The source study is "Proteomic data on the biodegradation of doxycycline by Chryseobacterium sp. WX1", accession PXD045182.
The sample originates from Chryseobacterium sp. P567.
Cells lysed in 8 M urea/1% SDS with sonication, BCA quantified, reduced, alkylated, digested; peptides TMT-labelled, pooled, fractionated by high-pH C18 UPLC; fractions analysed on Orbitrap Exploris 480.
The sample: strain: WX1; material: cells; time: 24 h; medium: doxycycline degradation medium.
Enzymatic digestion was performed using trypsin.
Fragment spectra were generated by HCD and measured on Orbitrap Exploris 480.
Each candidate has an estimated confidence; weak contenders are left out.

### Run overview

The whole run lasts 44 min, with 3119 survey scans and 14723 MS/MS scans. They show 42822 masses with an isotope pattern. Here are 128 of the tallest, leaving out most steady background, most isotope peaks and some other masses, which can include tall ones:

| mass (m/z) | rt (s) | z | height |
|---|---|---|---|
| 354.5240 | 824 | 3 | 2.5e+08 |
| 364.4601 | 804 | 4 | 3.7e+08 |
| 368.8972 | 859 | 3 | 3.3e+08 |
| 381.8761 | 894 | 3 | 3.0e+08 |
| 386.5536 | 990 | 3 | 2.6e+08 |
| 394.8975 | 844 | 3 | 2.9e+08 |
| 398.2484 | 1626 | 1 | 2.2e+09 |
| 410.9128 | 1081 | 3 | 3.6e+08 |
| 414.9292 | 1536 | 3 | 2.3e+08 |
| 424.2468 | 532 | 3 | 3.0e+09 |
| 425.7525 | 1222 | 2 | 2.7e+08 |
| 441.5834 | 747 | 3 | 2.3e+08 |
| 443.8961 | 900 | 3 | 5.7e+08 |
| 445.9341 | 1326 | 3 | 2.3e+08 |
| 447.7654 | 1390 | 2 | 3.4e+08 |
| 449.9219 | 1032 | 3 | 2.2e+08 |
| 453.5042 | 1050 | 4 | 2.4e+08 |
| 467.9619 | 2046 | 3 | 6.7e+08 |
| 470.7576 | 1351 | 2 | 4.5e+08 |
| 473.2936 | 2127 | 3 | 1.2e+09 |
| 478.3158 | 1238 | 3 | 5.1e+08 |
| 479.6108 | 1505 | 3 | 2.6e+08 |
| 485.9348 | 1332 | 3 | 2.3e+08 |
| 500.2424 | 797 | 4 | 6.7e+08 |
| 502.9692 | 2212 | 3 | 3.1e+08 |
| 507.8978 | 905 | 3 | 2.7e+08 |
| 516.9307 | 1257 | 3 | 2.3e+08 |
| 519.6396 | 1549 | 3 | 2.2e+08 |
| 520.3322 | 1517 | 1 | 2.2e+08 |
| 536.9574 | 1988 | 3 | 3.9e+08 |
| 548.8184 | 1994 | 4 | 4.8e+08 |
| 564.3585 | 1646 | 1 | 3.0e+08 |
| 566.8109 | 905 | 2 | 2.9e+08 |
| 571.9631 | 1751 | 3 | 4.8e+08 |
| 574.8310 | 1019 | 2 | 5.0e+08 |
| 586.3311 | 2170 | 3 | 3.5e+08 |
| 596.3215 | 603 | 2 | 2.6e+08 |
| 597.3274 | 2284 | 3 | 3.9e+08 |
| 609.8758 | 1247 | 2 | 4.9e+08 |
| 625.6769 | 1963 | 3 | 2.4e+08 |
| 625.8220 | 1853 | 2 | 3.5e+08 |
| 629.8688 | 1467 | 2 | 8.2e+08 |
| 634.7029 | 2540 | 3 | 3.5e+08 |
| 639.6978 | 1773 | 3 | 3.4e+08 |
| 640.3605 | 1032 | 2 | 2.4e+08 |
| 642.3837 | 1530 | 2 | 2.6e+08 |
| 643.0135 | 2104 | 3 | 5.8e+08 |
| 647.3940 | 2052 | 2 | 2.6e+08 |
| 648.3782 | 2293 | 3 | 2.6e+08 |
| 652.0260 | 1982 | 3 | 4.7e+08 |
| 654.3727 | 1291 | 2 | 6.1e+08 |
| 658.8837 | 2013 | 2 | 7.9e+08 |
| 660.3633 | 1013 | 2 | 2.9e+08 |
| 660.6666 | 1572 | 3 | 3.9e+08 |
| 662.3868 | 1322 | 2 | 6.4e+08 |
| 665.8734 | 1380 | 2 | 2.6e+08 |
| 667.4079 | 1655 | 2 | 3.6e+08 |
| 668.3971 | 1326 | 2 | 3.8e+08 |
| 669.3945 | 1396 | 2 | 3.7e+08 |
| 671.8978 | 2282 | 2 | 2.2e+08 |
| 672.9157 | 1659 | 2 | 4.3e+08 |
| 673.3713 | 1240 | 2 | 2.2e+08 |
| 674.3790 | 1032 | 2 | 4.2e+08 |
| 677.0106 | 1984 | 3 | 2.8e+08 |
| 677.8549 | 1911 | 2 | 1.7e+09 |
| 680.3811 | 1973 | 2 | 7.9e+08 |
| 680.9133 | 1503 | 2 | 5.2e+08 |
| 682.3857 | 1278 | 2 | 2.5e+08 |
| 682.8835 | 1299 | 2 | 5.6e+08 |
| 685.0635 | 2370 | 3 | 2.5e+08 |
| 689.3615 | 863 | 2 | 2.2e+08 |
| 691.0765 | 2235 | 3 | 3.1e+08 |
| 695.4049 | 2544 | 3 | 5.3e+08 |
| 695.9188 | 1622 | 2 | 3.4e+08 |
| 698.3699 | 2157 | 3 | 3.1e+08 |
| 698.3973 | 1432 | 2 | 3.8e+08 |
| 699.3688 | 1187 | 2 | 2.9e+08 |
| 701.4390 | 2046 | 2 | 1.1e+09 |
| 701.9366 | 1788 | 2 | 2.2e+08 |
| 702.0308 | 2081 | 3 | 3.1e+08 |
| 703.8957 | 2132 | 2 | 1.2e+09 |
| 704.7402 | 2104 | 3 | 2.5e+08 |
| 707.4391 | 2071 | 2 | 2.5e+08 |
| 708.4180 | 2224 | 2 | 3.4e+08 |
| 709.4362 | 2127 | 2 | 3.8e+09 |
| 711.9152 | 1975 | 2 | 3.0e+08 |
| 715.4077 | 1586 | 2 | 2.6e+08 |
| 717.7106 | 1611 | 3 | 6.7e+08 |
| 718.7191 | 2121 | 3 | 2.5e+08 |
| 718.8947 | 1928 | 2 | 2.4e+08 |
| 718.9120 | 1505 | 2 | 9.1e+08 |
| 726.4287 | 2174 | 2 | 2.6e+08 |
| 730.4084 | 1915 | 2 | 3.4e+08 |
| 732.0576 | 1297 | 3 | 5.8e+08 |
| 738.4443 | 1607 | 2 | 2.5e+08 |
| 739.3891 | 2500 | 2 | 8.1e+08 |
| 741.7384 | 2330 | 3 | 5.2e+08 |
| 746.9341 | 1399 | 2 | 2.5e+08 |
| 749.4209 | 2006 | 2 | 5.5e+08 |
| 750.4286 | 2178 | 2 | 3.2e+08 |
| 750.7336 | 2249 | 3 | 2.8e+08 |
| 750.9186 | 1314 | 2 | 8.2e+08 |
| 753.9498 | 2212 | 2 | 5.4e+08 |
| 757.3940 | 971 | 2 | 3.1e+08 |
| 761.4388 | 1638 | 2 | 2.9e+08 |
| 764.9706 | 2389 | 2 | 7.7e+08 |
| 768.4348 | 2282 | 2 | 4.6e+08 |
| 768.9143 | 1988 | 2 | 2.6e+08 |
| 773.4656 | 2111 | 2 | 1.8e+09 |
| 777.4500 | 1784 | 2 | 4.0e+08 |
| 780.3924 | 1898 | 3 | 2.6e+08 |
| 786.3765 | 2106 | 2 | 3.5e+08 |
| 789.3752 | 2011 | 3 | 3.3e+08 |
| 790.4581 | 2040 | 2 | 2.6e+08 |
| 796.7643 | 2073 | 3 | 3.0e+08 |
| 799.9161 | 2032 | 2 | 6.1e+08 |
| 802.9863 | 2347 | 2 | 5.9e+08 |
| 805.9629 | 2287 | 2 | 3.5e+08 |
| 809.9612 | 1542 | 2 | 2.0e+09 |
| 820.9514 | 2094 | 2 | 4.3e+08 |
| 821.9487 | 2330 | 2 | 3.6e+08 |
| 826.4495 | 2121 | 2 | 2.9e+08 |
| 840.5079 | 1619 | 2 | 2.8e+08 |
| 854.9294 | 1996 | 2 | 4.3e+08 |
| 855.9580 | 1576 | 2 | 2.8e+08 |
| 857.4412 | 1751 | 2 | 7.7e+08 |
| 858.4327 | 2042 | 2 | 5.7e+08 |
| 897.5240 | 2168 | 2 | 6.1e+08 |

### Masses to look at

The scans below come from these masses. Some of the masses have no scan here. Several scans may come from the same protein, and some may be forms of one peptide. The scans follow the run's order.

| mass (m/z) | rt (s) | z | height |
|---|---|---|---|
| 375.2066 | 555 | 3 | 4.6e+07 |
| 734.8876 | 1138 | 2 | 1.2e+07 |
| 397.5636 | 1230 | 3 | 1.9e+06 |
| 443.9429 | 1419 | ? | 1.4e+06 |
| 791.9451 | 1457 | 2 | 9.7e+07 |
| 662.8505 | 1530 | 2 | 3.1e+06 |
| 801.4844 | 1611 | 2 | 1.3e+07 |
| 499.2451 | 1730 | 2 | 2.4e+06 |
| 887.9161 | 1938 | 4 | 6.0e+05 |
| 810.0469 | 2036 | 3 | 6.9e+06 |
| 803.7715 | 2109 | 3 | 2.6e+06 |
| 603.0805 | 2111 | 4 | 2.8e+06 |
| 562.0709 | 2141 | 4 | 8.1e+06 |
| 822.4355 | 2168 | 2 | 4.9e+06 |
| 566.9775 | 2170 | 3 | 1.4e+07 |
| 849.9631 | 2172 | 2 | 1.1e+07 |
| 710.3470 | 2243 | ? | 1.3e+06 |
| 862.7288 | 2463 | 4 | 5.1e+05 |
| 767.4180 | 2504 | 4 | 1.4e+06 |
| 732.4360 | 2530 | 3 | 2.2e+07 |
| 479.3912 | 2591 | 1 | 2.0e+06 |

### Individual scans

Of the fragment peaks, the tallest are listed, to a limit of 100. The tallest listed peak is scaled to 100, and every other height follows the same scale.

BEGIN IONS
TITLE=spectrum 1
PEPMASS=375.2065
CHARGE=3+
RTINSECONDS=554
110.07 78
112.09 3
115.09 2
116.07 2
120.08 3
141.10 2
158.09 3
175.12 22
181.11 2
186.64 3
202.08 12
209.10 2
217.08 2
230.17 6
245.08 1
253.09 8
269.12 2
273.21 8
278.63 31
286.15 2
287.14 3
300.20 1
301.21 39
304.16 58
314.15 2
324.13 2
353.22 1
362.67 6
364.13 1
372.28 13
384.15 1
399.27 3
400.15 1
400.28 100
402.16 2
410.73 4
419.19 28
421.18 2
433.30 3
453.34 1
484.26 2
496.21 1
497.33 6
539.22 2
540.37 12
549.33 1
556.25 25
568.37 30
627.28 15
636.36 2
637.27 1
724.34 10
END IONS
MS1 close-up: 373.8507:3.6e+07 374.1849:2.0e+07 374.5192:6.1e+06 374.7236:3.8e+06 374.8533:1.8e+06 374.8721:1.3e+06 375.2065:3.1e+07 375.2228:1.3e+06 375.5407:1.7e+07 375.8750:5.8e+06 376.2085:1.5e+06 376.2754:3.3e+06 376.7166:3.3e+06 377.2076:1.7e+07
Peaks accounted for: 175.12 y(1) +R | 304.16 y(2) +E | 419.19 y(3) +D | 556.25 y(4) +H | 278.63 y(4)++ | 627.28 y(5) +A | 314.15 y(5)++ | 724.34 y(6) +P | 362.67 y(6)++ | 301.21 b(1) +(tmt)-A | 400.28 b(2) +V | 497.33 b(3) +P | 568.37 b(4) +A | 353.22 b(5)++ +H | 410.73 b(6)++ +D | 158.09 y(1)-NH3 | 286.15 y(2)-H2O | 287.14 y(2)-NH3 | 402.16 y(3)-NH3 | 539.22 y(4)-NH3 | 273.21 a(1) | 372.28 a(2) | 540.37 a(4) | 181.11 AH-CO internal | 209.10 AH internal | 217.08 DE-CO internal | 245.08 DE internal | 253.09 HD internal | 324.13 AHD internal | 421.18 PAHD internal | 110.07 immonium H | 112.09 immonium R-NH3 | 230.17 cleaved tag
Interpretation: (tmt)-AVPAHDER, 0.99
From: Leucine--tRNA ligase (leuS, A0AAD0YWU1, Chryseobacterium indologenes)

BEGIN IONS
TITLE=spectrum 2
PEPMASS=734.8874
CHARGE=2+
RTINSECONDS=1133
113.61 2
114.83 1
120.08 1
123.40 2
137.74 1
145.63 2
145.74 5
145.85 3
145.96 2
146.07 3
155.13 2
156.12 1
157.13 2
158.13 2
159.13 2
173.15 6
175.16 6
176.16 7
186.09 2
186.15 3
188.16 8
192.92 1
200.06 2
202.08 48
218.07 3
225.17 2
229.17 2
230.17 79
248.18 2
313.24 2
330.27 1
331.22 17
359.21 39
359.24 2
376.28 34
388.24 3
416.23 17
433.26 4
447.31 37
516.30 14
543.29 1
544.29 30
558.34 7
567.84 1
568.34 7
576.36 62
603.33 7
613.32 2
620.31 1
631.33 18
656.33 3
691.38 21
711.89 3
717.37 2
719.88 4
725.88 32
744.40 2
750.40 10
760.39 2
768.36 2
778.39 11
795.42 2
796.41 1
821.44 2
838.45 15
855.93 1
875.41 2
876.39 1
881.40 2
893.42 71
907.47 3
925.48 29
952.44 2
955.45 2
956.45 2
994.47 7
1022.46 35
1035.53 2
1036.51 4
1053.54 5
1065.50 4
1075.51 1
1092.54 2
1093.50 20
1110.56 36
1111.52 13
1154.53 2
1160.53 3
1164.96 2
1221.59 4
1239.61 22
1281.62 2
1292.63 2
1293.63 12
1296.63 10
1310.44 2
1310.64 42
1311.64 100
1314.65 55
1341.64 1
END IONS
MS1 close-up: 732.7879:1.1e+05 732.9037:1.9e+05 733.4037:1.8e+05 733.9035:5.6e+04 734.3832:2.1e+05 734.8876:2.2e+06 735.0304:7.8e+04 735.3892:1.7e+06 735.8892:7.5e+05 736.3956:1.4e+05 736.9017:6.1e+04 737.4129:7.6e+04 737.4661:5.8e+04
Peaks accounted for: 376.28 y(1) +K(tmt) | 447.31 y(2) +A | 576.36 y(3) +E | 691.38 y(4) +D | 838.45 y(5) +F | 925.48 y(6) +S | 1053.54 y(7) +Q | 1110.56 y(8) +G | 359.21 b(1) +(tmt)-E | 416.23 b(2) +G | 544.29 b(3) +Q | 631.33 b(4) +S | 778.39 b(5) +F | 893.42 b(6) +D | 1022.46 b(7) +E | 1093.50 b(8) +A | 558.34 y(3)-H2O | 907.47 y(6)-H2O | 1035.53 y(7)-H2O | 1036.51 y(7)-NH3 | 613.32 b(4)-H2O | 760.39 b(5)-H2O | 875.41 b(6)-H2O | 876.39 b(6)-NH3 | 331.22 a(1) | 388.24 a(2) | 516.30 a(3) | 603.33 a(4) | 750.40 a(5) | 994.47 a(7) | 1065.50 a(8) | 725.88 precursor-H2O++ | 186.09 GQ internal | 120.08 immonium F | 230.17 cleaved tag
Interpretation: (tmt)-EGQSFDEAK(tmt), 0.99
From: Peptidase M16 (AOB46_09135, A0A0N0IWD5, Chryseobacterium indologenes)

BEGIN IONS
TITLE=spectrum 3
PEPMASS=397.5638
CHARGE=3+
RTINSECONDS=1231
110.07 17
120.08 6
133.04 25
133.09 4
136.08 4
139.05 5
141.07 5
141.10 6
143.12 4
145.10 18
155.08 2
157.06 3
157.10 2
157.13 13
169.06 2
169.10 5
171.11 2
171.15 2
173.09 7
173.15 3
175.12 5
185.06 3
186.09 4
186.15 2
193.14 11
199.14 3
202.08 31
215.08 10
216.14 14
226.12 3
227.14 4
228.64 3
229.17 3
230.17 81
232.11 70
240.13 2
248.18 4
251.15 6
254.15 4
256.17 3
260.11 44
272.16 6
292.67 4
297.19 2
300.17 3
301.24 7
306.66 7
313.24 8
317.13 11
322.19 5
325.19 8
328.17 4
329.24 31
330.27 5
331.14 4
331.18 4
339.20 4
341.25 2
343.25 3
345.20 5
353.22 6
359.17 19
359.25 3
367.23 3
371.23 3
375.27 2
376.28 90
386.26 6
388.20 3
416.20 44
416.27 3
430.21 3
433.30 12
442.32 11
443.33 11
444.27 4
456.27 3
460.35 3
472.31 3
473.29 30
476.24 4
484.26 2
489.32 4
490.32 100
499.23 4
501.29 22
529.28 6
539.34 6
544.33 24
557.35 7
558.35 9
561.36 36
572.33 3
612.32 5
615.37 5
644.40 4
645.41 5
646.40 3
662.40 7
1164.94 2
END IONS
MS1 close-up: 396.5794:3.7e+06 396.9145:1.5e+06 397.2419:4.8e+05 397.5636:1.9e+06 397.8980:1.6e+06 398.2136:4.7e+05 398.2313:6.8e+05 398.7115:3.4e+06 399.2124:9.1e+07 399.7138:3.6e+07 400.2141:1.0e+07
Peaks accounted for: 376.28 y(1) +K(tmt) | 490.32 y(2) +N | 561.36 y(3) +A | 662.40 y(4) +T | 260.11 b(2) +C(cam)V | 359.17 b(3) +V | 416.20 b(4) +G | 529.28 b(5) +I | 359.25 y(1)-NH3 | 472.31 y(2)-H2O | 473.29 y(2)-NH3 | 544.33 y(3)-NH3 | 644.40 y(4)-H2O | 612.32 b(6)-H2O | 133.04 a(1) | 232.11 a(2) | 331.18 a(3) | 388.20 a(4) | 501.29 a(5) | 143.12 GI-CO internal | 145.10 TA-CO internal | 155.08 TA-H2O internal | 157.10 VG internal | 171.11 GI internal | 171.15 VV-CO internal | 173.09 TA internal | 186.09 AN internal | 199.14 VV internal | 254.15 GIT-H2O internal | 256.17 VVG internal | 272.16 GIT internal | 371.23 VGIT internal | 230.17 cleaved tag
Interpretation: C(cam)VVGITANK(tmt), 0.99
From: Aspartate ammonia-lyase (aspA, A0A411DQZ0, Chryseobacterium indologenes)

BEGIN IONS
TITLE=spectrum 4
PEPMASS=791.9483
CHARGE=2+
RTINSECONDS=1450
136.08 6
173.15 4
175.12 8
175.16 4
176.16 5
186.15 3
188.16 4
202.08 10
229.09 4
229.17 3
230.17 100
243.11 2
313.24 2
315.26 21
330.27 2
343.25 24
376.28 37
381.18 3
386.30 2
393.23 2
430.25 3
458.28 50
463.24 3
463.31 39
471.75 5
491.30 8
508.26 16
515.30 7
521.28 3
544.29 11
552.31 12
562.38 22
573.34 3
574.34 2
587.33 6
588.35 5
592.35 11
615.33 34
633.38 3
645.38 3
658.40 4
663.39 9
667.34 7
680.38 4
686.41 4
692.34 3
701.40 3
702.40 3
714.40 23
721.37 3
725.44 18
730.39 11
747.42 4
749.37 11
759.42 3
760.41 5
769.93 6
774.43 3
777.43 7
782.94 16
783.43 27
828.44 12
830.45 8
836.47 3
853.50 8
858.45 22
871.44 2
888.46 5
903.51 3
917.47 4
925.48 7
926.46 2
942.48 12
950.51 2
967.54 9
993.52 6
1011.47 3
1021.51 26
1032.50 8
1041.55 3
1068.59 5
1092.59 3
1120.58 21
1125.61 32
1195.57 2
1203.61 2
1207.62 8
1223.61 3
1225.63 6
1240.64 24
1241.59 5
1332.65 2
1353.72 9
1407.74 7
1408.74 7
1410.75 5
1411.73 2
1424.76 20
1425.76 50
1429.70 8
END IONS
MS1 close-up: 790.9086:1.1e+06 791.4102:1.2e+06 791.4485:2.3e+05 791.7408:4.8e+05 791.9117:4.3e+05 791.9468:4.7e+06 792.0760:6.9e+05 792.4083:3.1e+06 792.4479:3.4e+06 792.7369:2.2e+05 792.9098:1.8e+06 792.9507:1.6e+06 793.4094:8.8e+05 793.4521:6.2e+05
Peaks accounted for: 376.28 y(1) +K(tmt) | 463.31 y(2) +S | 562.38 y(3) +V | 725.44 y(4) +Y | 853.50 y(5) +Q | 967.54 y(6) +N | 1068.59 y(7) +T | 1125.61 y(8) +G | 1240.64 y(9) +D | 343.25 b(1) +(tmt)-I | 458.28 b(2) +D | 515.30 b(3) +G | 730.39 b(5) +TN | 858.45 b(6) +Q | 1021.51 b(7) +Y | 1120.58 b(8) +V | 1207.62 b(9) +S | 836.47 y(5)-NH3 | 950.51 y(6)-NH3 | 1223.61 y(9)-NH3 | 315.26 a(1) | 702.40 a(5) | 830.45 a(6) | 993.52 a(7) | 1092.59 a(8) | 782.94 precursor-H2O++ | 783.43 precursor-NH3++ | 243.11 NQ internal | 136.08 immonium Y | 230.17 cleaved tag
Interpretation: (tmt)-IDGTNQYVSK(tmt), 0.99
From: Leucine--tRNA ligase (leuS, A0AAD0YWU1, Chryseobacterium indologenes)

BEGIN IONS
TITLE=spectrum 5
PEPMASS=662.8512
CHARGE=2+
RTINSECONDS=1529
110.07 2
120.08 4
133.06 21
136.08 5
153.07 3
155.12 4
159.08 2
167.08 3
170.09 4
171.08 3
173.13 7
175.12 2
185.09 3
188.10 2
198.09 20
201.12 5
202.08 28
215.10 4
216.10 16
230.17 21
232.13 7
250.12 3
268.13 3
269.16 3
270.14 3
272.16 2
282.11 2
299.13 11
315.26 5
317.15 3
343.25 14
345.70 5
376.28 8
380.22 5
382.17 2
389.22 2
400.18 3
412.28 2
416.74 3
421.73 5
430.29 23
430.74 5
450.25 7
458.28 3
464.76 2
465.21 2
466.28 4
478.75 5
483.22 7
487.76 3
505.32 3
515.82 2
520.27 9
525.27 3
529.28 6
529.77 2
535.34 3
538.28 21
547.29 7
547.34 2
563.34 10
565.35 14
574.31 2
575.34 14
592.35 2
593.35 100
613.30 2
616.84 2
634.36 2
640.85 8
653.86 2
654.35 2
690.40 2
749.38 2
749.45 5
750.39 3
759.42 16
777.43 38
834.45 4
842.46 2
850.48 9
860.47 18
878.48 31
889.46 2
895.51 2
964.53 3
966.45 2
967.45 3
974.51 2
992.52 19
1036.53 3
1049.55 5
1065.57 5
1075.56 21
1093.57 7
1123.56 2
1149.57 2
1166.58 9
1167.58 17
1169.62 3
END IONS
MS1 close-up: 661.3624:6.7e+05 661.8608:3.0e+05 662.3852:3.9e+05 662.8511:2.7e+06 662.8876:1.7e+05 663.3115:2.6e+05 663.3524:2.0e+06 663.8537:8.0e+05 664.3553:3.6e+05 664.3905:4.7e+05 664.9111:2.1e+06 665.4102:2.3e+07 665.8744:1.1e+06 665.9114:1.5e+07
Peaks accounted for: 133.06 y(1) +N | 232.13 y(2) +V | 343.25 b(1) +(tmt)-I | 430.29 b(2) +S | 593.35 b(3) +Y | 690.40 b(4) +P | 777.43 b(5) +S | 878.48 b(6) +T | 992.52 b(7) +N | 1093.57 b(8) +T | 215.10 y(2)-NH3 | 412.28 b(2)-H2O | 575.34 b(3)-H2O | 759.42 b(5)-H2O | 860.47 b(6)-H2O | 974.51 b(7)-H2O | 1075.56 b(8)-H2O | 315.26 a(1) | 565.35 a(3) | 850.48 a(6) | 964.53 a(7) | 1065.57 a(8) | 167.08 PS-H2O internal | 173.13 TV-CO internal | 185.09 PS internal | 188.10 TN-CO internal | 198.09 TN-H2O internal | 201.12 TV internal | 216.10 TN internal | 299.13 TNT-H2O internal | 317.15 TNT internal | 400.18 PSTN internal | 136.08 immonium Y | 230.17 cleaved tag
Interpretation: (tmt)-ISYPSTNTVN, 0.99
From: T9SS C-terminal target domain-containing protein (EU348_22255, A0A411DTV6, Chryseobacterium indologenes)

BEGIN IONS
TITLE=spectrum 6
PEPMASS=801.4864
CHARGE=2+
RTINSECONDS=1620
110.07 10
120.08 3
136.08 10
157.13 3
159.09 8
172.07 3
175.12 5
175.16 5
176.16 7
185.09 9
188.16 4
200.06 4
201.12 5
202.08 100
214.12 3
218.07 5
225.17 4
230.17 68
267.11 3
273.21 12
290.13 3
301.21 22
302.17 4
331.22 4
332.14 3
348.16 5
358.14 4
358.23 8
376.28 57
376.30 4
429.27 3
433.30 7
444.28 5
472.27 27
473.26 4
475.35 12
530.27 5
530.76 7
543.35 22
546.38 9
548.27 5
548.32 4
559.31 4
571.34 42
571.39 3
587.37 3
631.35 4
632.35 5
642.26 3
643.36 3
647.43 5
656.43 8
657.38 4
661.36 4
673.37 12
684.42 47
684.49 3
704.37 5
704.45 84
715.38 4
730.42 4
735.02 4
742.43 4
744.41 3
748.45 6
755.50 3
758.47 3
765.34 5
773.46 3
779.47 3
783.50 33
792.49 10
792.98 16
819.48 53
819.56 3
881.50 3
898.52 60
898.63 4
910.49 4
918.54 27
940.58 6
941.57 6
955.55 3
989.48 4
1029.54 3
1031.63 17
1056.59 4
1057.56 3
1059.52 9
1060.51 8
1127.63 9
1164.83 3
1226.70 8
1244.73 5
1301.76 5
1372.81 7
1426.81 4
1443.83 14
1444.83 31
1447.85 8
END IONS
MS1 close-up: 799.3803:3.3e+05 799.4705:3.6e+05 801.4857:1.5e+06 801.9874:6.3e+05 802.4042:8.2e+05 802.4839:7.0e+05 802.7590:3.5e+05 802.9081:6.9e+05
Peaks accounted for: 376.28 y(1) +K(tmt) | 475.35 y(2) +V | 546.38 y(3) +A | 647.43 y(4) +T | 704.45 y(5) +G | 819.48 y(6) +N(deam) | 918.54 y(7) +V | 1031.63 y(8) +I | 1244.73 y(10) +NV | 1301.76 y(11) +G | 301.21 b(1) +(tmt)-A | 358.23 b(2) +G | 472.27 b(3) +N | 571.34 b(4) +V | 684.42 b(5) +I | 783.50 b(6) +V | 898.52 b(7) +N(deam) | 955.55 b(8) +G | 1056.59 b(9) +T | 1127.63 b(10) +A | 1226.70 b(11) +V | 881.50 b(7)-NH3 | 273.21 a(1) | 444.28 a(3) | 543.35 a(4) | 656.43 a(5) | 792.49 precursor-H2O++ | 792.98 precursor-NH3++ | 172.07 GN internal | 214.12 NV internal | 230.17 cleaved tag
Interpretation: (tmt)-AGNVIVN(deam)GTAVK(tmt), 0.99
From: Pseudouridine synthase (EU348_14015, A0A411DTX6, Chryseobacterium indologenes)

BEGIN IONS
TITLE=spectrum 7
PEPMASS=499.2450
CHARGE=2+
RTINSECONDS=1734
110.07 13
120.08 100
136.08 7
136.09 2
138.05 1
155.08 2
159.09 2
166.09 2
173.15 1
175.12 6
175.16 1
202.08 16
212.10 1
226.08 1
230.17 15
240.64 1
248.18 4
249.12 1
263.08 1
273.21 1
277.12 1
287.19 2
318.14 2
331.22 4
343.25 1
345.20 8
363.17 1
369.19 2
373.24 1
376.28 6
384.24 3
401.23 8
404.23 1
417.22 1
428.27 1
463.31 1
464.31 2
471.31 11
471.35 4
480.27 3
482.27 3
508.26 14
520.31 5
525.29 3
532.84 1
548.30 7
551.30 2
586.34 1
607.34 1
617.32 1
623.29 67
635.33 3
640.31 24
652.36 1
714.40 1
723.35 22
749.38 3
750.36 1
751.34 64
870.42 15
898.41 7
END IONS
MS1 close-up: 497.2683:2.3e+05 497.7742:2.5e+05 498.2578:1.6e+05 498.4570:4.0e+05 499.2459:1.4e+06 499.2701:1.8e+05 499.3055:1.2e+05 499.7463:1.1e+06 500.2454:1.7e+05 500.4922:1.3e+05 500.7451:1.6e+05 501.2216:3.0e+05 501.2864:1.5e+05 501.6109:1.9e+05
Peaks accounted for: no assignments
Interpretation: unknown

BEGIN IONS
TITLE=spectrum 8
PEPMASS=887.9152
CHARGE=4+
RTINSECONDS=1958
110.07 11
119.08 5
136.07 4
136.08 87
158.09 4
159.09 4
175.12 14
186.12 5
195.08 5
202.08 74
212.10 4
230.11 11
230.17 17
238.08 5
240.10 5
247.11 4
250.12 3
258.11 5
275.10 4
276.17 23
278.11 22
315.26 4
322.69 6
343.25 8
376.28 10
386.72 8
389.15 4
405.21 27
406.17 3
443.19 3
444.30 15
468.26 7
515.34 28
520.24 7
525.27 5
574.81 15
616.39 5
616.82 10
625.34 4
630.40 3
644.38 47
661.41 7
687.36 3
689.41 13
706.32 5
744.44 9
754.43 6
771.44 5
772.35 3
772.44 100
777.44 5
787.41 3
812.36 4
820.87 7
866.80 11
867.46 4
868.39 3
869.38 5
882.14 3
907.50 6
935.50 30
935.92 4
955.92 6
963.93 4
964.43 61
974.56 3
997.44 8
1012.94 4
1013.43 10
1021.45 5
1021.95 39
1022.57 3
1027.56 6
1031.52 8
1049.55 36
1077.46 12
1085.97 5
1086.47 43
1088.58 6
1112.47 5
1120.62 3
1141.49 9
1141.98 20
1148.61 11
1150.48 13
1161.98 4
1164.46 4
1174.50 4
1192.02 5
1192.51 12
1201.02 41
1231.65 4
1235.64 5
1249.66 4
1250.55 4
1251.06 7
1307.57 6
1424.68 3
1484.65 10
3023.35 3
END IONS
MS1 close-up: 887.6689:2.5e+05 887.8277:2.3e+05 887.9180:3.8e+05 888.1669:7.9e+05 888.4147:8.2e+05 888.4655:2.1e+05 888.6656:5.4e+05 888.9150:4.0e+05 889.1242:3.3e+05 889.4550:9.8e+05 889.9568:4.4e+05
Peaks accounted for: 175.12 y(1) +R | 276.17 y(2) +T | 405.21 y(3) +E | 520.24 y(4) +N(deam) | 706.32 y(5) +W | 869.38 y(6) +Y | 1112.47 y(8) +NE | 1484.65 y(11) +PFQ | 820.87 y(12)++ +R | 935.92 y(14)++ +TE | 964.43 y(15)++ +G | 1021.95 y(16)++ +N(deam) | 1086.47 y(17)++ +E | 1201.02 y(19)++ +TQ | 1250.55 y(20)++ +V | 1307.57 y(21)++ +N | 343.25 b(1) +(tmt)-L | 444.30 b(2) +T | 515.34 b(3) +A | 644.38 b(4) +E | 772.44 b(5) +Q | 935.50 b(6) +Y | 1049.55 b(7) +N | 1148.61 b(8) +V | 1249.66 b(9) +T | 158.09 y(1)-NH3 | 812.36 y(12)-NH3++ | 955.92 y(15)-NH3++ | 1012.94 y(16)-H2O++ | 1013.43 y(16)-NH3++ | 1077.46 y(17)-H2O++ | 1141.49 y(18)-H2O++ | 1141.98 y(18)-NH3++ | 1192.02 y(19)-H2O++ | 1192.51 y(19)-NH3++ | 754.43 b(5)-H2O | 1231.65 b(9)-H2O | 315.26 a(1) | 616.39 a(4) | 744.44 a(5) | 907.50 a(6) | 1120.62 a(8) | 212.10 TQ-H2O internal | 230.11 TQ internal | 240.10 EQ-H2O internal | 250.12 YN-CO internal | 258.11 EQ internal | 278.11 YN internal | 406.17 QYN internal | 136.08 immonium Y | 159.09 immonium W | 230.17 cleaved tag | 1251.06 y(20)++ M+1
Interpretation: (tmt)-LTAEQYNVTQEN(deam)GTERPFQNEYWN(deam)ETR, 0.98
From: Multifunctional fusion protein (msrB, A0A0N1KU59, Chryseobacterium indologenes)

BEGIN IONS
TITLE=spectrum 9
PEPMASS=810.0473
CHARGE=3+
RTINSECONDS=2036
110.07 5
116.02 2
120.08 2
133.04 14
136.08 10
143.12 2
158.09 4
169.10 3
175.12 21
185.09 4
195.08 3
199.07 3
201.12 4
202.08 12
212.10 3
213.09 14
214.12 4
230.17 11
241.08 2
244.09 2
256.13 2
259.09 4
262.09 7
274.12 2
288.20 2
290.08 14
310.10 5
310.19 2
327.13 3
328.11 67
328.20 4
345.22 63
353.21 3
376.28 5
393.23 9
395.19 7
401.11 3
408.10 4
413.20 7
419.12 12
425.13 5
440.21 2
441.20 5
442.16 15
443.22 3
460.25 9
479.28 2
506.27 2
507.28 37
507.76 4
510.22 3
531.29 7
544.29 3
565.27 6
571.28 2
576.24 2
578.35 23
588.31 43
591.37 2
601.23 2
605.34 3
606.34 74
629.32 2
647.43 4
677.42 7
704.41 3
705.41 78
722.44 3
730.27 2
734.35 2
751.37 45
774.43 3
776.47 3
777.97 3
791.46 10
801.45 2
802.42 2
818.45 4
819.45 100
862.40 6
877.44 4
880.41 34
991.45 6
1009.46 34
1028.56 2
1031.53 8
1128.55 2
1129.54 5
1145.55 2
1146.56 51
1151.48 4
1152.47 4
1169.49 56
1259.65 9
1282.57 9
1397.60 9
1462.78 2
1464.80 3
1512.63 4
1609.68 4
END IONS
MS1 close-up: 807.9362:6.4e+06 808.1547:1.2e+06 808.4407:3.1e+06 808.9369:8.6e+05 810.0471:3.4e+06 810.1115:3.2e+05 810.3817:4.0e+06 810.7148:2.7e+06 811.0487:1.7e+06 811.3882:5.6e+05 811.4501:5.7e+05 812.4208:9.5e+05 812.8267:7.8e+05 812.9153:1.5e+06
Peaks accounted for: 175.12 y(1) +R | 288.20 y(2) +L | 345.22 y(3) +G | 460.25 y(4) +D | 531.29 y(5) +A | 588.31 y(6) +G | 751.37 y(7) +Y | 880.41 y(8) +E | 1009.46 y(9) +E | 1169.49 y(10) +C(cam) | 1282.57 y(11) +I | 1397.60 y(12) +D | 1512.63 y(13) +D | 1609.68 y(14) +P | 393.23 b(1) +(tmt)-Y | 507.28 b(2) +N | 606.34 b(3) +V | 705.41 b(4) +V | 819.45 b(5) +N | 1031.53 b(7) +PD | 1146.56 b(8) +D | 1259.65 b(9) +I | 158.09 y(1)-NH3 | 328.20 y(3)-NH3 | 443.22 y(4)-NH3 | 571.28 y(6)-NH3 | 734.35 y(7)-NH3 | 862.40 y(8)-H2O | 991.45 y(9)-H2O | 1151.48 y(10)-H2O | 1152.47 y(10)-NH3 | 576.24 y(10)-H2O++ | 801.45 b(5)-H2O | 802.42 b(5)-NH3 | 1128.55 b(8)-H2O | 1129.54 b(8)-NH3 | 479.28 a(2) | 578.35 a(3) | 677.42 a(4) | 791.46 a(5) | 185.09 PD-CO internal | 212.10 NP internal | 213.09 PD internal | 214.12 NV internal | 241.08 EE-H2O internal | 244.09 GAD internal | 259.09 EE internal | 262.09 C(cam)E-CO internal | 274.12 IC(cam) internal | 290.08 C(cam)E internal | 327.13 NPD internal | 328.11 PDD internal | 401.11 C(cam)EE-H2O internal | 419.12 C(cam)EE internal | 441.20 PDDI internal | 442.16 NPDD internal | 601.23 PDDIC(cam) internal | 730.27 PDDIC(cam)E internal | 133.04 immonium C(cam) | 136.08 immonium Y | 230.17 cleaved tag
Interpretation: (tmt)-YNVVNPDDIC(cam)EEYGADGLR, 0.99
From: Leucine--tRNA ligase (leuS, A0AAD0YWU1, Chryseobacterium indologenes)

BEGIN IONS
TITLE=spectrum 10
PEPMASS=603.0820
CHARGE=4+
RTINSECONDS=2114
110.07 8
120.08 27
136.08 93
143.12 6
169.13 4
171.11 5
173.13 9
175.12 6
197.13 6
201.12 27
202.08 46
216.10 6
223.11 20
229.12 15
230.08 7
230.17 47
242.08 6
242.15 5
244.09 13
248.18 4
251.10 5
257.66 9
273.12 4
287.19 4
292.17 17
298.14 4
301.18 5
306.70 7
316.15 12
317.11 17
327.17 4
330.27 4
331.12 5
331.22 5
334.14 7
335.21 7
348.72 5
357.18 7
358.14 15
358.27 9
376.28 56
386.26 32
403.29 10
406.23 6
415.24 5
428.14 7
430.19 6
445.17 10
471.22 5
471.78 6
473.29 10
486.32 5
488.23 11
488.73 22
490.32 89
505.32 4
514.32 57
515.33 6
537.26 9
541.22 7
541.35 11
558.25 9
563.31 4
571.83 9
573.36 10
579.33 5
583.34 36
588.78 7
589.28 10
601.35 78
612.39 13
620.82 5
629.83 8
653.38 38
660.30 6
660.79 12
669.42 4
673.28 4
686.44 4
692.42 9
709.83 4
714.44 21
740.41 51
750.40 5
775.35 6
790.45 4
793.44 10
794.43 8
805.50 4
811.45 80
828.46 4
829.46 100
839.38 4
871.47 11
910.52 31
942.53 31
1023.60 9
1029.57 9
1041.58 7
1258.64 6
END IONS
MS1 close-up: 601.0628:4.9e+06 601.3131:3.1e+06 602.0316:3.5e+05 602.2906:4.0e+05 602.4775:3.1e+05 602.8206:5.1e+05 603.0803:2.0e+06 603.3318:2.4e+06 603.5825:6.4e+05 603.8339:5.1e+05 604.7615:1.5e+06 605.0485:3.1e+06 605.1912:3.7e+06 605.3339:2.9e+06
Peaks accounted for: 376.28 y(1) +K(tmt) | 490.32 y(2) +N | 653.38 y(3) +Y | 740.41 y(4) +S | 811.45 y(5) +A | 406.23 y(5)++ | 910.52 y(6) +V | 1023.60 y(7) +L | 287.19 b(1) +(tmt)-G | 386.26 b(2) +V | 514.32 b(3) +Q | 601.35 b(4) +S | 714.44 b(5) +L | 829.46 b(6) +D | 1029.57 b(8) +LS | 1258.64 b(10) +ND | 473.29 y(2)-NH3 | 793.44 y(5)-H2O | 794.43 y(5)-NH3 | 583.34 b(4)-H2O | 358.27 a(2) | 486.32 a(3) | 573.36 a(4) | 686.44 a(5) | 143.12 VA-CO internal | 171.11 VA internal | 173.13 SL-CO internal | 201.12 SL internal | 216.10 QS internal | 223.11 SY-CO internal | 229.12 LD internal | 230.08 ND internal | 242.15 QL internal | 244.09 DQ internal | 251.10 SY internal | 298.14 SLD-H2O internal | 316.15 SLD internal | 317.11 SND internal | 357.18 DQL internal | 358.14 NDQ internal | 430.19 DLSN internal | 445.17 SNDQ internal | 471.22 NDQL internal | 136.08 immonium Y | 230.17 cleaved tag
Interpretation: (tmt)-GVQSLDLSNDQLVASYNK(tmt), 0.99
From: PDZ domain-containing protein (EU348_12490, A0A411DNM0, Chryseobacterium indologenes)

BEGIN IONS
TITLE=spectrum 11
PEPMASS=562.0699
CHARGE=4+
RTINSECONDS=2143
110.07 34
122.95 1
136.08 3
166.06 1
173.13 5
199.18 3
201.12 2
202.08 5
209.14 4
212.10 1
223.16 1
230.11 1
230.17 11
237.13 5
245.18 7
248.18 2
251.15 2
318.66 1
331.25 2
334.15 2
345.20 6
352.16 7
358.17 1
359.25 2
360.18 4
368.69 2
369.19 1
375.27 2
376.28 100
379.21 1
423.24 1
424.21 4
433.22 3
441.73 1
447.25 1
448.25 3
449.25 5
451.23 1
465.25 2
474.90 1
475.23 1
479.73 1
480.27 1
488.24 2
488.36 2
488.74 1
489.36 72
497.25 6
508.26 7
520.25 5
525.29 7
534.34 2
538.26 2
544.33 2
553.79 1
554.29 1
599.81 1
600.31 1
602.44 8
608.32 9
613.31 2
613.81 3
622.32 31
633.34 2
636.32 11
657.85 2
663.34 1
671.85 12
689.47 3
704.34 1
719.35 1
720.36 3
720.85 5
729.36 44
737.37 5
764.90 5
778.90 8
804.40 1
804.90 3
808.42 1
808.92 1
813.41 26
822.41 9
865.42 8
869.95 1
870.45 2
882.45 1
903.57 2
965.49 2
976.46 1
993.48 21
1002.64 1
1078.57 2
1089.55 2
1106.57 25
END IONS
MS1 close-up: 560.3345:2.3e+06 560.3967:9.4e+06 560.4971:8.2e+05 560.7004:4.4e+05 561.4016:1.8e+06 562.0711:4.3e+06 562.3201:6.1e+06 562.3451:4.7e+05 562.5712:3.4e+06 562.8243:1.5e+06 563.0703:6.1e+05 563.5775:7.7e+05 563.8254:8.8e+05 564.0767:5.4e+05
Peaks accounted for: 376.28 y(1) +K(tmt) | 489.36 y(2) +L | 245.18 y(2)++ | 602.44 y(3) +L | 689.47 y(4) +S | 903.57 y(6) +DV | 1002.64 y(7) +V | 345.20 b(1) +(tmt)-D | 508.26 b(2) +Y | 636.32 b(3) +Q | 737.37 b(4) +T | 865.42 b(5) +Q | 993.48 b(6) +Q | 1106.57 b(7) +I | 622.32 b(8)++ +H | 671.85 b(9)++ +V | 729.36 b(10)++ +D | 778.90 b(11)++ +V | 822.41 b(12)++ +S | 359.25 y(1)-NH3 | 719.35 b(4)-H2O | 976.46 b(6)-NH3 | 1089.55 b(7)-NH3 | 613.31 b(8)-H2O++ | 613.81 b(8)-NH3++ | 663.34 b(9)-NH3++ | 720.36 b(10)-H2O++ | 720.85 b(10)-NH3++ | 813.41 b(12)-H2O++ | 869.95 b(13)-H2O++ | 870.45 b(13)-NH3++ | 480.27 a(2) | 608.32 a(3) | 965.49 a(6) | 1078.57 a(7) | 173.13 SL-CO internal | 201.12 SL internal | 209.14 HV-CO internal | 212.10 QT-H2O internal | 223.16 IH-CO internal | 230.11 QT internal | 237.13 HV internal | 251.15 IH internal | 352.16 HVD internal | 358.17 QTQ internal | 379.21 QIH internal | 451.23 HVDV internal | 465.25 IHVD internal | 110.07 immonium H | 136.08 immonium Y | 230.17 cleaved tag
Interpretation: (tmt)-DYQTQQIHVDVSLLK(tmt), 0.99
From: Leucine--tRNA ligase (leuS, A0AAD0YWU1, Chryseobacterium indologenes)

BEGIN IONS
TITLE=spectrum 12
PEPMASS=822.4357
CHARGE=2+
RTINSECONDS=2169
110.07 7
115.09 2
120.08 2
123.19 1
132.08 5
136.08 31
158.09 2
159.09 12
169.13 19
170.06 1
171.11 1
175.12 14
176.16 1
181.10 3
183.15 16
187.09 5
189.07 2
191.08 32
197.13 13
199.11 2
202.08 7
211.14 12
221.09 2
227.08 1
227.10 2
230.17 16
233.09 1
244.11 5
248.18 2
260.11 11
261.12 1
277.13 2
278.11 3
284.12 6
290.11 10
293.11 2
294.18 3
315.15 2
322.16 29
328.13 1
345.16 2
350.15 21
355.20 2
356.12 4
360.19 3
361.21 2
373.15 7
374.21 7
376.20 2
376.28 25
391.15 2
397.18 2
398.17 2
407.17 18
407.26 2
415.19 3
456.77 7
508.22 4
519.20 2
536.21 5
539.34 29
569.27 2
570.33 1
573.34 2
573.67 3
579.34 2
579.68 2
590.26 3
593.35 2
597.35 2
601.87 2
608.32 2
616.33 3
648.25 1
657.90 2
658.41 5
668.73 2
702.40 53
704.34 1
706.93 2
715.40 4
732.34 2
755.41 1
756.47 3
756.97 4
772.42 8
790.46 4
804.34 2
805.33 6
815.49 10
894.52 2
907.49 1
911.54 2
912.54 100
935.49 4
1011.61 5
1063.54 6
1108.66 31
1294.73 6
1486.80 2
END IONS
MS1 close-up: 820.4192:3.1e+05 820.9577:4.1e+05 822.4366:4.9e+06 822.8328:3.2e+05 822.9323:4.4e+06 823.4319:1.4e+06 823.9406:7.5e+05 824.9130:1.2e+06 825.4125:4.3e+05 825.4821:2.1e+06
Peaks accounted for: 376.28 y(1) +K(tmt) | 539.34 y(2) +Y | 702.40 y(3) +Y | 815.49 y(4) +I | 912.54 y(5) +P | 456.77 y(5)++ | 1011.61 y(6) +V | 1108.66 y(7) +P | 1294.73 y(9) +GE | 350.15 b(2) +YW | 407.17 b(3) +G | 536.21 b(4) +E | 732.34 b(6) +PV | 322.16 a(2) | 508.22 a(4) | 704.34 a(6) | 169.13 PV-CO internal | 183.15 PI-CO internal | 197.13 PV internal | 199.11 EP-CO internal | 211.14 PI internal | 227.10 EP internal | 244.11 WG internal | 284.12 GEP internal | 294.18 PVP internal | 373.15 WGE internal | 374.21 PIY internal | 407.26 PVPI internal | 570.33 PVPIY internal | 136.08 immonium Y | 159.09 immonium W | 230.17 cleaved tag
Interpretation: YWGEPVPIYYK(tmt), 0.99
From: Leucine--tRNA ligase (leuS, A0AAD0YWU1, Chryseobacterium indologenes)

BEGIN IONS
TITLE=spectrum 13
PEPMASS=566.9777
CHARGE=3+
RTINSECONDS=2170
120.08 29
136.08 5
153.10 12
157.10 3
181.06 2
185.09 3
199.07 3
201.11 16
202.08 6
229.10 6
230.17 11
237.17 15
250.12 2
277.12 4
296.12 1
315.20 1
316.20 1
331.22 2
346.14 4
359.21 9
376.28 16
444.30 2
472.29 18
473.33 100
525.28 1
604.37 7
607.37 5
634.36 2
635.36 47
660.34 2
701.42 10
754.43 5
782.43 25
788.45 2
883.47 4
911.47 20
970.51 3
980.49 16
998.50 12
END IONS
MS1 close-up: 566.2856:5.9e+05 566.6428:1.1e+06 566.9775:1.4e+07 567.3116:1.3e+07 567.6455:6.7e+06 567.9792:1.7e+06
Peaks accounted for: 376.28 y(1) +K(tmt) | 473.33 y(2) +P | 237.17 y(2)++ | 604.37 y(3) +M | 701.42 y(4) +P | 788.45 y(5) +S | 359.21 b(1) +(tmt)-E | 472.29 b(2) +L | 635.36 b(3) +Y | 782.43 b(4) +F | 911.47 b(5) +E | 998.50 b(6) +S | 980.49 b(6)-H2O | 331.22 a(1) | 444.30 a(2) | 607.37 a(3) | 754.43 a(4) | 883.47 a(5) | 970.51 a(6) | 157.10 SP-CO internal | 185.09 SP internal | 201.11 PM-CO internal | 229.10 PM internal | 277.12 FE internal | 120.08 immonium F | 136.08 immonium Y | 230.17 cleaved tag
Interpretation: (tmt)-ELYFESPMPK(tmt), 0.99
From: Pseudouridine synthase (EU348_14015, A0A411DTX6, Chryseobacterium indologenes)

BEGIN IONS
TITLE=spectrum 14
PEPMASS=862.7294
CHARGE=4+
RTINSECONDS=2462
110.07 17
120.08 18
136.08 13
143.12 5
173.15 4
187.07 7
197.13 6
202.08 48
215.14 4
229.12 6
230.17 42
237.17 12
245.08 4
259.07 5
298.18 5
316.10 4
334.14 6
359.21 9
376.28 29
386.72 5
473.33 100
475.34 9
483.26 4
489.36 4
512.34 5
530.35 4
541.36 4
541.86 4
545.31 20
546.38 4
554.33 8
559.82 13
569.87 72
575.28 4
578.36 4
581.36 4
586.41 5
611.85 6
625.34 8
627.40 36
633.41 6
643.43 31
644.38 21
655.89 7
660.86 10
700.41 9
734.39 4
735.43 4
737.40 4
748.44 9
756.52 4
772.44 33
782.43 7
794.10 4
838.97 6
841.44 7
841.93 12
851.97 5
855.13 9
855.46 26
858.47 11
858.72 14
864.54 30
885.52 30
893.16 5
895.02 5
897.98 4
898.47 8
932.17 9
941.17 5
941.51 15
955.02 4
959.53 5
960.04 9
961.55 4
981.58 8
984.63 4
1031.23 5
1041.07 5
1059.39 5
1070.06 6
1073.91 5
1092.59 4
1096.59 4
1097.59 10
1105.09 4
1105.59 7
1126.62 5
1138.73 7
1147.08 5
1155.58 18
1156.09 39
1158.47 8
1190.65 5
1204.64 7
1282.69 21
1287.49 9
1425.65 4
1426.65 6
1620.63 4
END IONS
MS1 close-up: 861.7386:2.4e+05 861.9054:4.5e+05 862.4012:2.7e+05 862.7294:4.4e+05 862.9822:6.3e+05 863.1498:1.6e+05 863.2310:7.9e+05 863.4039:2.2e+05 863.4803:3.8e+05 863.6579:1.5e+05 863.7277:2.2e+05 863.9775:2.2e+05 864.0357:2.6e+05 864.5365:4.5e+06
Peaks accounted for: 376.28 y(1) +K(tmt) | 473.33 y(2) +P | 237.17 y(2)++ | 530.35 y(3) +G | 627.40 y(4) +P | 541.36 y(6)++ +PK(tmt) | 1138.73 y(7) +G | 569.87 y(7)++ | 655.89 y(9)++ +GD | 895.02 y(13)++ | 959.53 y(14)++ +E | 1041.07 y(15)++ +Y | 1105.09 y(16)++ +Q | 855.13 y(20)+++ | 359.21 b(1) +(tmt)-E | 545.31 b(3) +SV | 644.38 b(4) +V | 772.44 b(5) +Q | 885.52 b(6) +L | 1126.62 b(9) +PSG | 512.34 y(3)-H2O | 1096.59 y(16)-NH3++ | 858.47 precursor-NH3++++ | 298.18 LPS internal | 483.26 PSGLQ internal | 136.08 immonium Y | 230.17 cleaved tag | 541.86 y(6)++ M+1 | 855.46 y(20)+++ M+1 | 858.72 precursor-NH3++++ M+1 | 960.04 y(14)++ M+1 | 1105.59 y(16)++ M+1
Interpretation: (tmt)-ESVVQLPSGLQYEIITEGDGPK(tmt)PGPK(tmt) + a sodium ion in place of a proton (+21.982 Da) (site open), 0.90
From: Peptidyl-prolyl cis-trans isomerase (EU348_14730, A0A411DPS7, Chryseobacterium indologenes)

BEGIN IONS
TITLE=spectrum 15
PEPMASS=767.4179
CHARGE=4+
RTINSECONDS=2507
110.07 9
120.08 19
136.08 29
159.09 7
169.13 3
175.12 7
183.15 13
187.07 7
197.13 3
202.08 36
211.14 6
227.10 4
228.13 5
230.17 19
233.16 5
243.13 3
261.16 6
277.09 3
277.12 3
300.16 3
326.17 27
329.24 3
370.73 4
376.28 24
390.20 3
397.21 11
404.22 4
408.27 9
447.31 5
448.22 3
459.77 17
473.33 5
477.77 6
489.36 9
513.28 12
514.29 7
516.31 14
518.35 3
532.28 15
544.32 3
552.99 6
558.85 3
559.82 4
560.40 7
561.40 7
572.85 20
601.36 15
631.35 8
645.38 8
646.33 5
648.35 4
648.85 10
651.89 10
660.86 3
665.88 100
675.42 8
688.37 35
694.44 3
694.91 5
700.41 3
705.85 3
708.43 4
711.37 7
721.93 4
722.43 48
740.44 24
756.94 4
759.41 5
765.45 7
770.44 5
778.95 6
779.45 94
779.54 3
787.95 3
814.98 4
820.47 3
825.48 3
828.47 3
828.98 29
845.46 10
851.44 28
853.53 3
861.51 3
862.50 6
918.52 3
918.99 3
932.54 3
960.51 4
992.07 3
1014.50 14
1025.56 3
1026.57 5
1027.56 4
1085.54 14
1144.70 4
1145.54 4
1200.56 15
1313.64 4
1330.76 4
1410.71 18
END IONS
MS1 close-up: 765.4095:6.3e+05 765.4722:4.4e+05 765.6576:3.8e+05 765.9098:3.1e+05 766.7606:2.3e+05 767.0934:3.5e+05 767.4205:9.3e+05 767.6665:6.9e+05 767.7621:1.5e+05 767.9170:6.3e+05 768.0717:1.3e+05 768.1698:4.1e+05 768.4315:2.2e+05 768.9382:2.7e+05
Peaks accounted for: 175.12 y(1) +R | 404.22 y(3) +TQ | 532.28 y(4) +Q | 631.35 y(5) +V | 688.37 y(6) +G | 851.44 y(7) +Y | 1014.50 y(8) +Y | 1085.54 y(9) +A | 1200.56 y(10) +D | 1313.64 y(11) +L | 1410.71 y(12) +P | 705.85 y(12)++ | 918.52 b(4) | 459.77 b(4)++ | 516.31 b(5)++ +L | 1144.70 b(6) +L | 572.85 b(6)++ | 601.36 b(7)++ +G | 1330.76 b(8) +E | 665.88 b(8)++ | 722.43 b(9)++ +L | 779.45 b(10)++ +N | 828.98 b(11)++ +V | 770.44 b(10)-H2O++ | 820.47 b(11)-NH3++ | 169.13 VP-CO internal | 183.15 PL-CO internal | 187.07 GE internal | 197.13 VP internal | 211.14 PL internal | 228.13 LN internal | 243.13 EL internal | 300.16 LGE internal | 326.17 PLD internal | 397.21 PLDA internal | 448.22 YGVQ internal | 136.08 immonium Y | 230.17 cleaved tag
Interpretation: (tmt)-K(tmt)ESDLLGELNVPLDAYYGVQTQR, 0.50; (tmt)-K(tmt)ESDLLGELNVPIDAYYGVQTQR, 0.50
Mass alone cannot separate the I and L versions.
From: Aspartate ammonia-lyase (aspA, A0A411DQZ0, Chryseobacterium indologenes)

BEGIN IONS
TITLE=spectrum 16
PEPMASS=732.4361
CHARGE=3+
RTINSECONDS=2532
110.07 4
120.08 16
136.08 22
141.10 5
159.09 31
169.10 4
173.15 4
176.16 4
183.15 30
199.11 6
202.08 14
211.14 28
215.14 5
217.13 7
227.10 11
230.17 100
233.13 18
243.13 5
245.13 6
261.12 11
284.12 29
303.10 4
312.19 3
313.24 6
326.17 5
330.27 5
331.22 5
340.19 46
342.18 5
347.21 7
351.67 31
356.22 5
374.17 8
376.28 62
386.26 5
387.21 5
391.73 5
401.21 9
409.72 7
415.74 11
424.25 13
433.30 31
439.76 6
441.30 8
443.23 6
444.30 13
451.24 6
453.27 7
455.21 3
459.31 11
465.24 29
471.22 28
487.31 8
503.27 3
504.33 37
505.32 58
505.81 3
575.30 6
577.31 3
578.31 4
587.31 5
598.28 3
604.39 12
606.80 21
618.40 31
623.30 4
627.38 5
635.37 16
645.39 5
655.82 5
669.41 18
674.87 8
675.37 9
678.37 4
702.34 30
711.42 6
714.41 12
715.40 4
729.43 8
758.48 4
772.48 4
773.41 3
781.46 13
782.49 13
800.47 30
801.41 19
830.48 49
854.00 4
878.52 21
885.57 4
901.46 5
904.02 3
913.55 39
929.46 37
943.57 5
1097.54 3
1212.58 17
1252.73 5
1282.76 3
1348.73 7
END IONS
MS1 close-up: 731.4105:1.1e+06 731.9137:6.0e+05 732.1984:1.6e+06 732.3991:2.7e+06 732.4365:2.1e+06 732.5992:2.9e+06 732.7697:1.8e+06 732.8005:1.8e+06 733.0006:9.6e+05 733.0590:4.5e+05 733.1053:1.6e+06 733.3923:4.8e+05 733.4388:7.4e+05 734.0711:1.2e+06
Peaks accounted for: 376.28 y(1) +K(tmt) | 505.32 y(2) +E | 604.39 y(3) +V | 830.48 y(5) +PE | 415.74 y(5)++ | 943.57 y(6) +L | 331.22 b(1) +(tmt)-T | 444.30 b(2) +L | 729.43 b(5) +PTS | 800.47 b(6) +A | 913.55 b(7) +L | 1252.73 b(10) +PLE | 487.31 y(2)-H2O | 711.42 b(5)-H2O | 772.48 a(6) | 885.57 a(7) | 312.19 LPT internal | 326.17 PEV internal | 340.19 PLE internal | 356.22 LEL internal | 453.27 LPLE internal | 455.21 PEVE internal | 230.17 cleaved tag
Interpretation: (tmt)-TLPTSALPLELPEVEK(tmt), 0.99
From: Leucine--tRNA ligase (leuS, A0AAD0YWU1, Chryseobacterium indologenes)

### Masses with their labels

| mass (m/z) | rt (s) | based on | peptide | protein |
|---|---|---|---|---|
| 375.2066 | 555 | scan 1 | (tmt)-AVPAHDER | leuS |
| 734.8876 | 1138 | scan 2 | (tmt)-EGQSFDEAK(tmt) | Peptidase M16 (A0A0N0IWD5) |
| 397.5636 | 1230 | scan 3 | C(cam)VVGITANK(tmt) | aspA |
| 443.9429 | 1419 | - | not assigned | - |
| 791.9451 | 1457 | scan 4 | (tmt)-IDGTNQYVSK(tmt) | leuS |
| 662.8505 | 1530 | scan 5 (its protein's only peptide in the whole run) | (tmt)-ISYPSTNTVN | T9SS C-terminal target domain-containing protein (A0A411DTV6) (rests on one peptide) |
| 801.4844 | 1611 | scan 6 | (tmt)-AGNVIVN(deam)GTAVK(tmt) | Pseudouridine synthase (A0A411DTX6) |
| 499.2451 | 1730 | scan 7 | not assigned | - |
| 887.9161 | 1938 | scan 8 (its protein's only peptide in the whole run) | (tmt)-LTAEQYNVTQEN(deam)GTERPFQNEYWN(deam)ETR | msrB (rests on one peptide) |
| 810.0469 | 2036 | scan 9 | (tmt)-YNVVNPDDIC(cam)EEYGADGLR | leuS |
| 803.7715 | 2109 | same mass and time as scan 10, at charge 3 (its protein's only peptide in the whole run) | (tmt)-GVQSLDLSNDQLVASYNK(tmt) | PDZ domain-containing protein (A0A411DNM0) (rests on one peptide) |
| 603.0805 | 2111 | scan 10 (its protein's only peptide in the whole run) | (tmt)-GVQSLDLSNDQLVASYNK(tmt) | PDZ domain-containing protein (A0A411DNM0) (rests on one peptide) |
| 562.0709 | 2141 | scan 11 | (tmt)-DYQTQQIHVDVSLLK(tmt) | leuS |
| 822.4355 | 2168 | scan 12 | YWGEPVPIYYK(tmt) | leuS |
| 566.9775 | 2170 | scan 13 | (tmt)-ELYFESPMPK(tmt) | Pseudouridine synthase (A0A411DTX6) |
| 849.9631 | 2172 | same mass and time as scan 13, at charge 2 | (tmt)-ELYFESPMPK(tmt) | Pseudouridine synthase (A0A411DTX6) |
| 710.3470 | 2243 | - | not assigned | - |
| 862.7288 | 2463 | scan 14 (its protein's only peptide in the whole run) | (tmt)-ESVVQLPSGLQYEIITEGDGPK(tmt)PGPK(tmt), carrying a sodium ion in place of a proton (+21.982 Da) at an undetermined site | Peptidyl-prolyl cis-trans isomerase (A0A411DPS7) (rests on one peptide) |
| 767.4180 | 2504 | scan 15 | (tmt)-K(tmt)ESDLLGELNVPLDAYYGVQTQR (I or L uncertain) | aspA |
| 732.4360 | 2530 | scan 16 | (tmt)-TLPTSALPLELPEVEK(tmt) | leuS |
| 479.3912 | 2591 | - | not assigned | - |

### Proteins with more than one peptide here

- Scans 1, 4, 9, 11, 12 and 16: 6 peptides of Leucine--tRNA ligase (leuS, A0AAD0YWU1, Chryseobacterium indologenes). These scans cover residues 394-401, 481-491, 497-512, 646-655, 660-674 and 718-736 of its 937 residues.
- Scans 3 and 15: 2 peptides of Aspartate ammonia-lyase (aspA, A0A411DQZ0, Chryseobacterium indologenes). These scans cover residues 6-28 and 388-396 of its 466 residues.
- Scans 6 and 13: 2 peptides of Pseudouridine synthase (EU348_14015, A0A411DTX6, Chryseobacterium indologenes). These scans cover residues 52-63 and 315-324 of its 339 residues.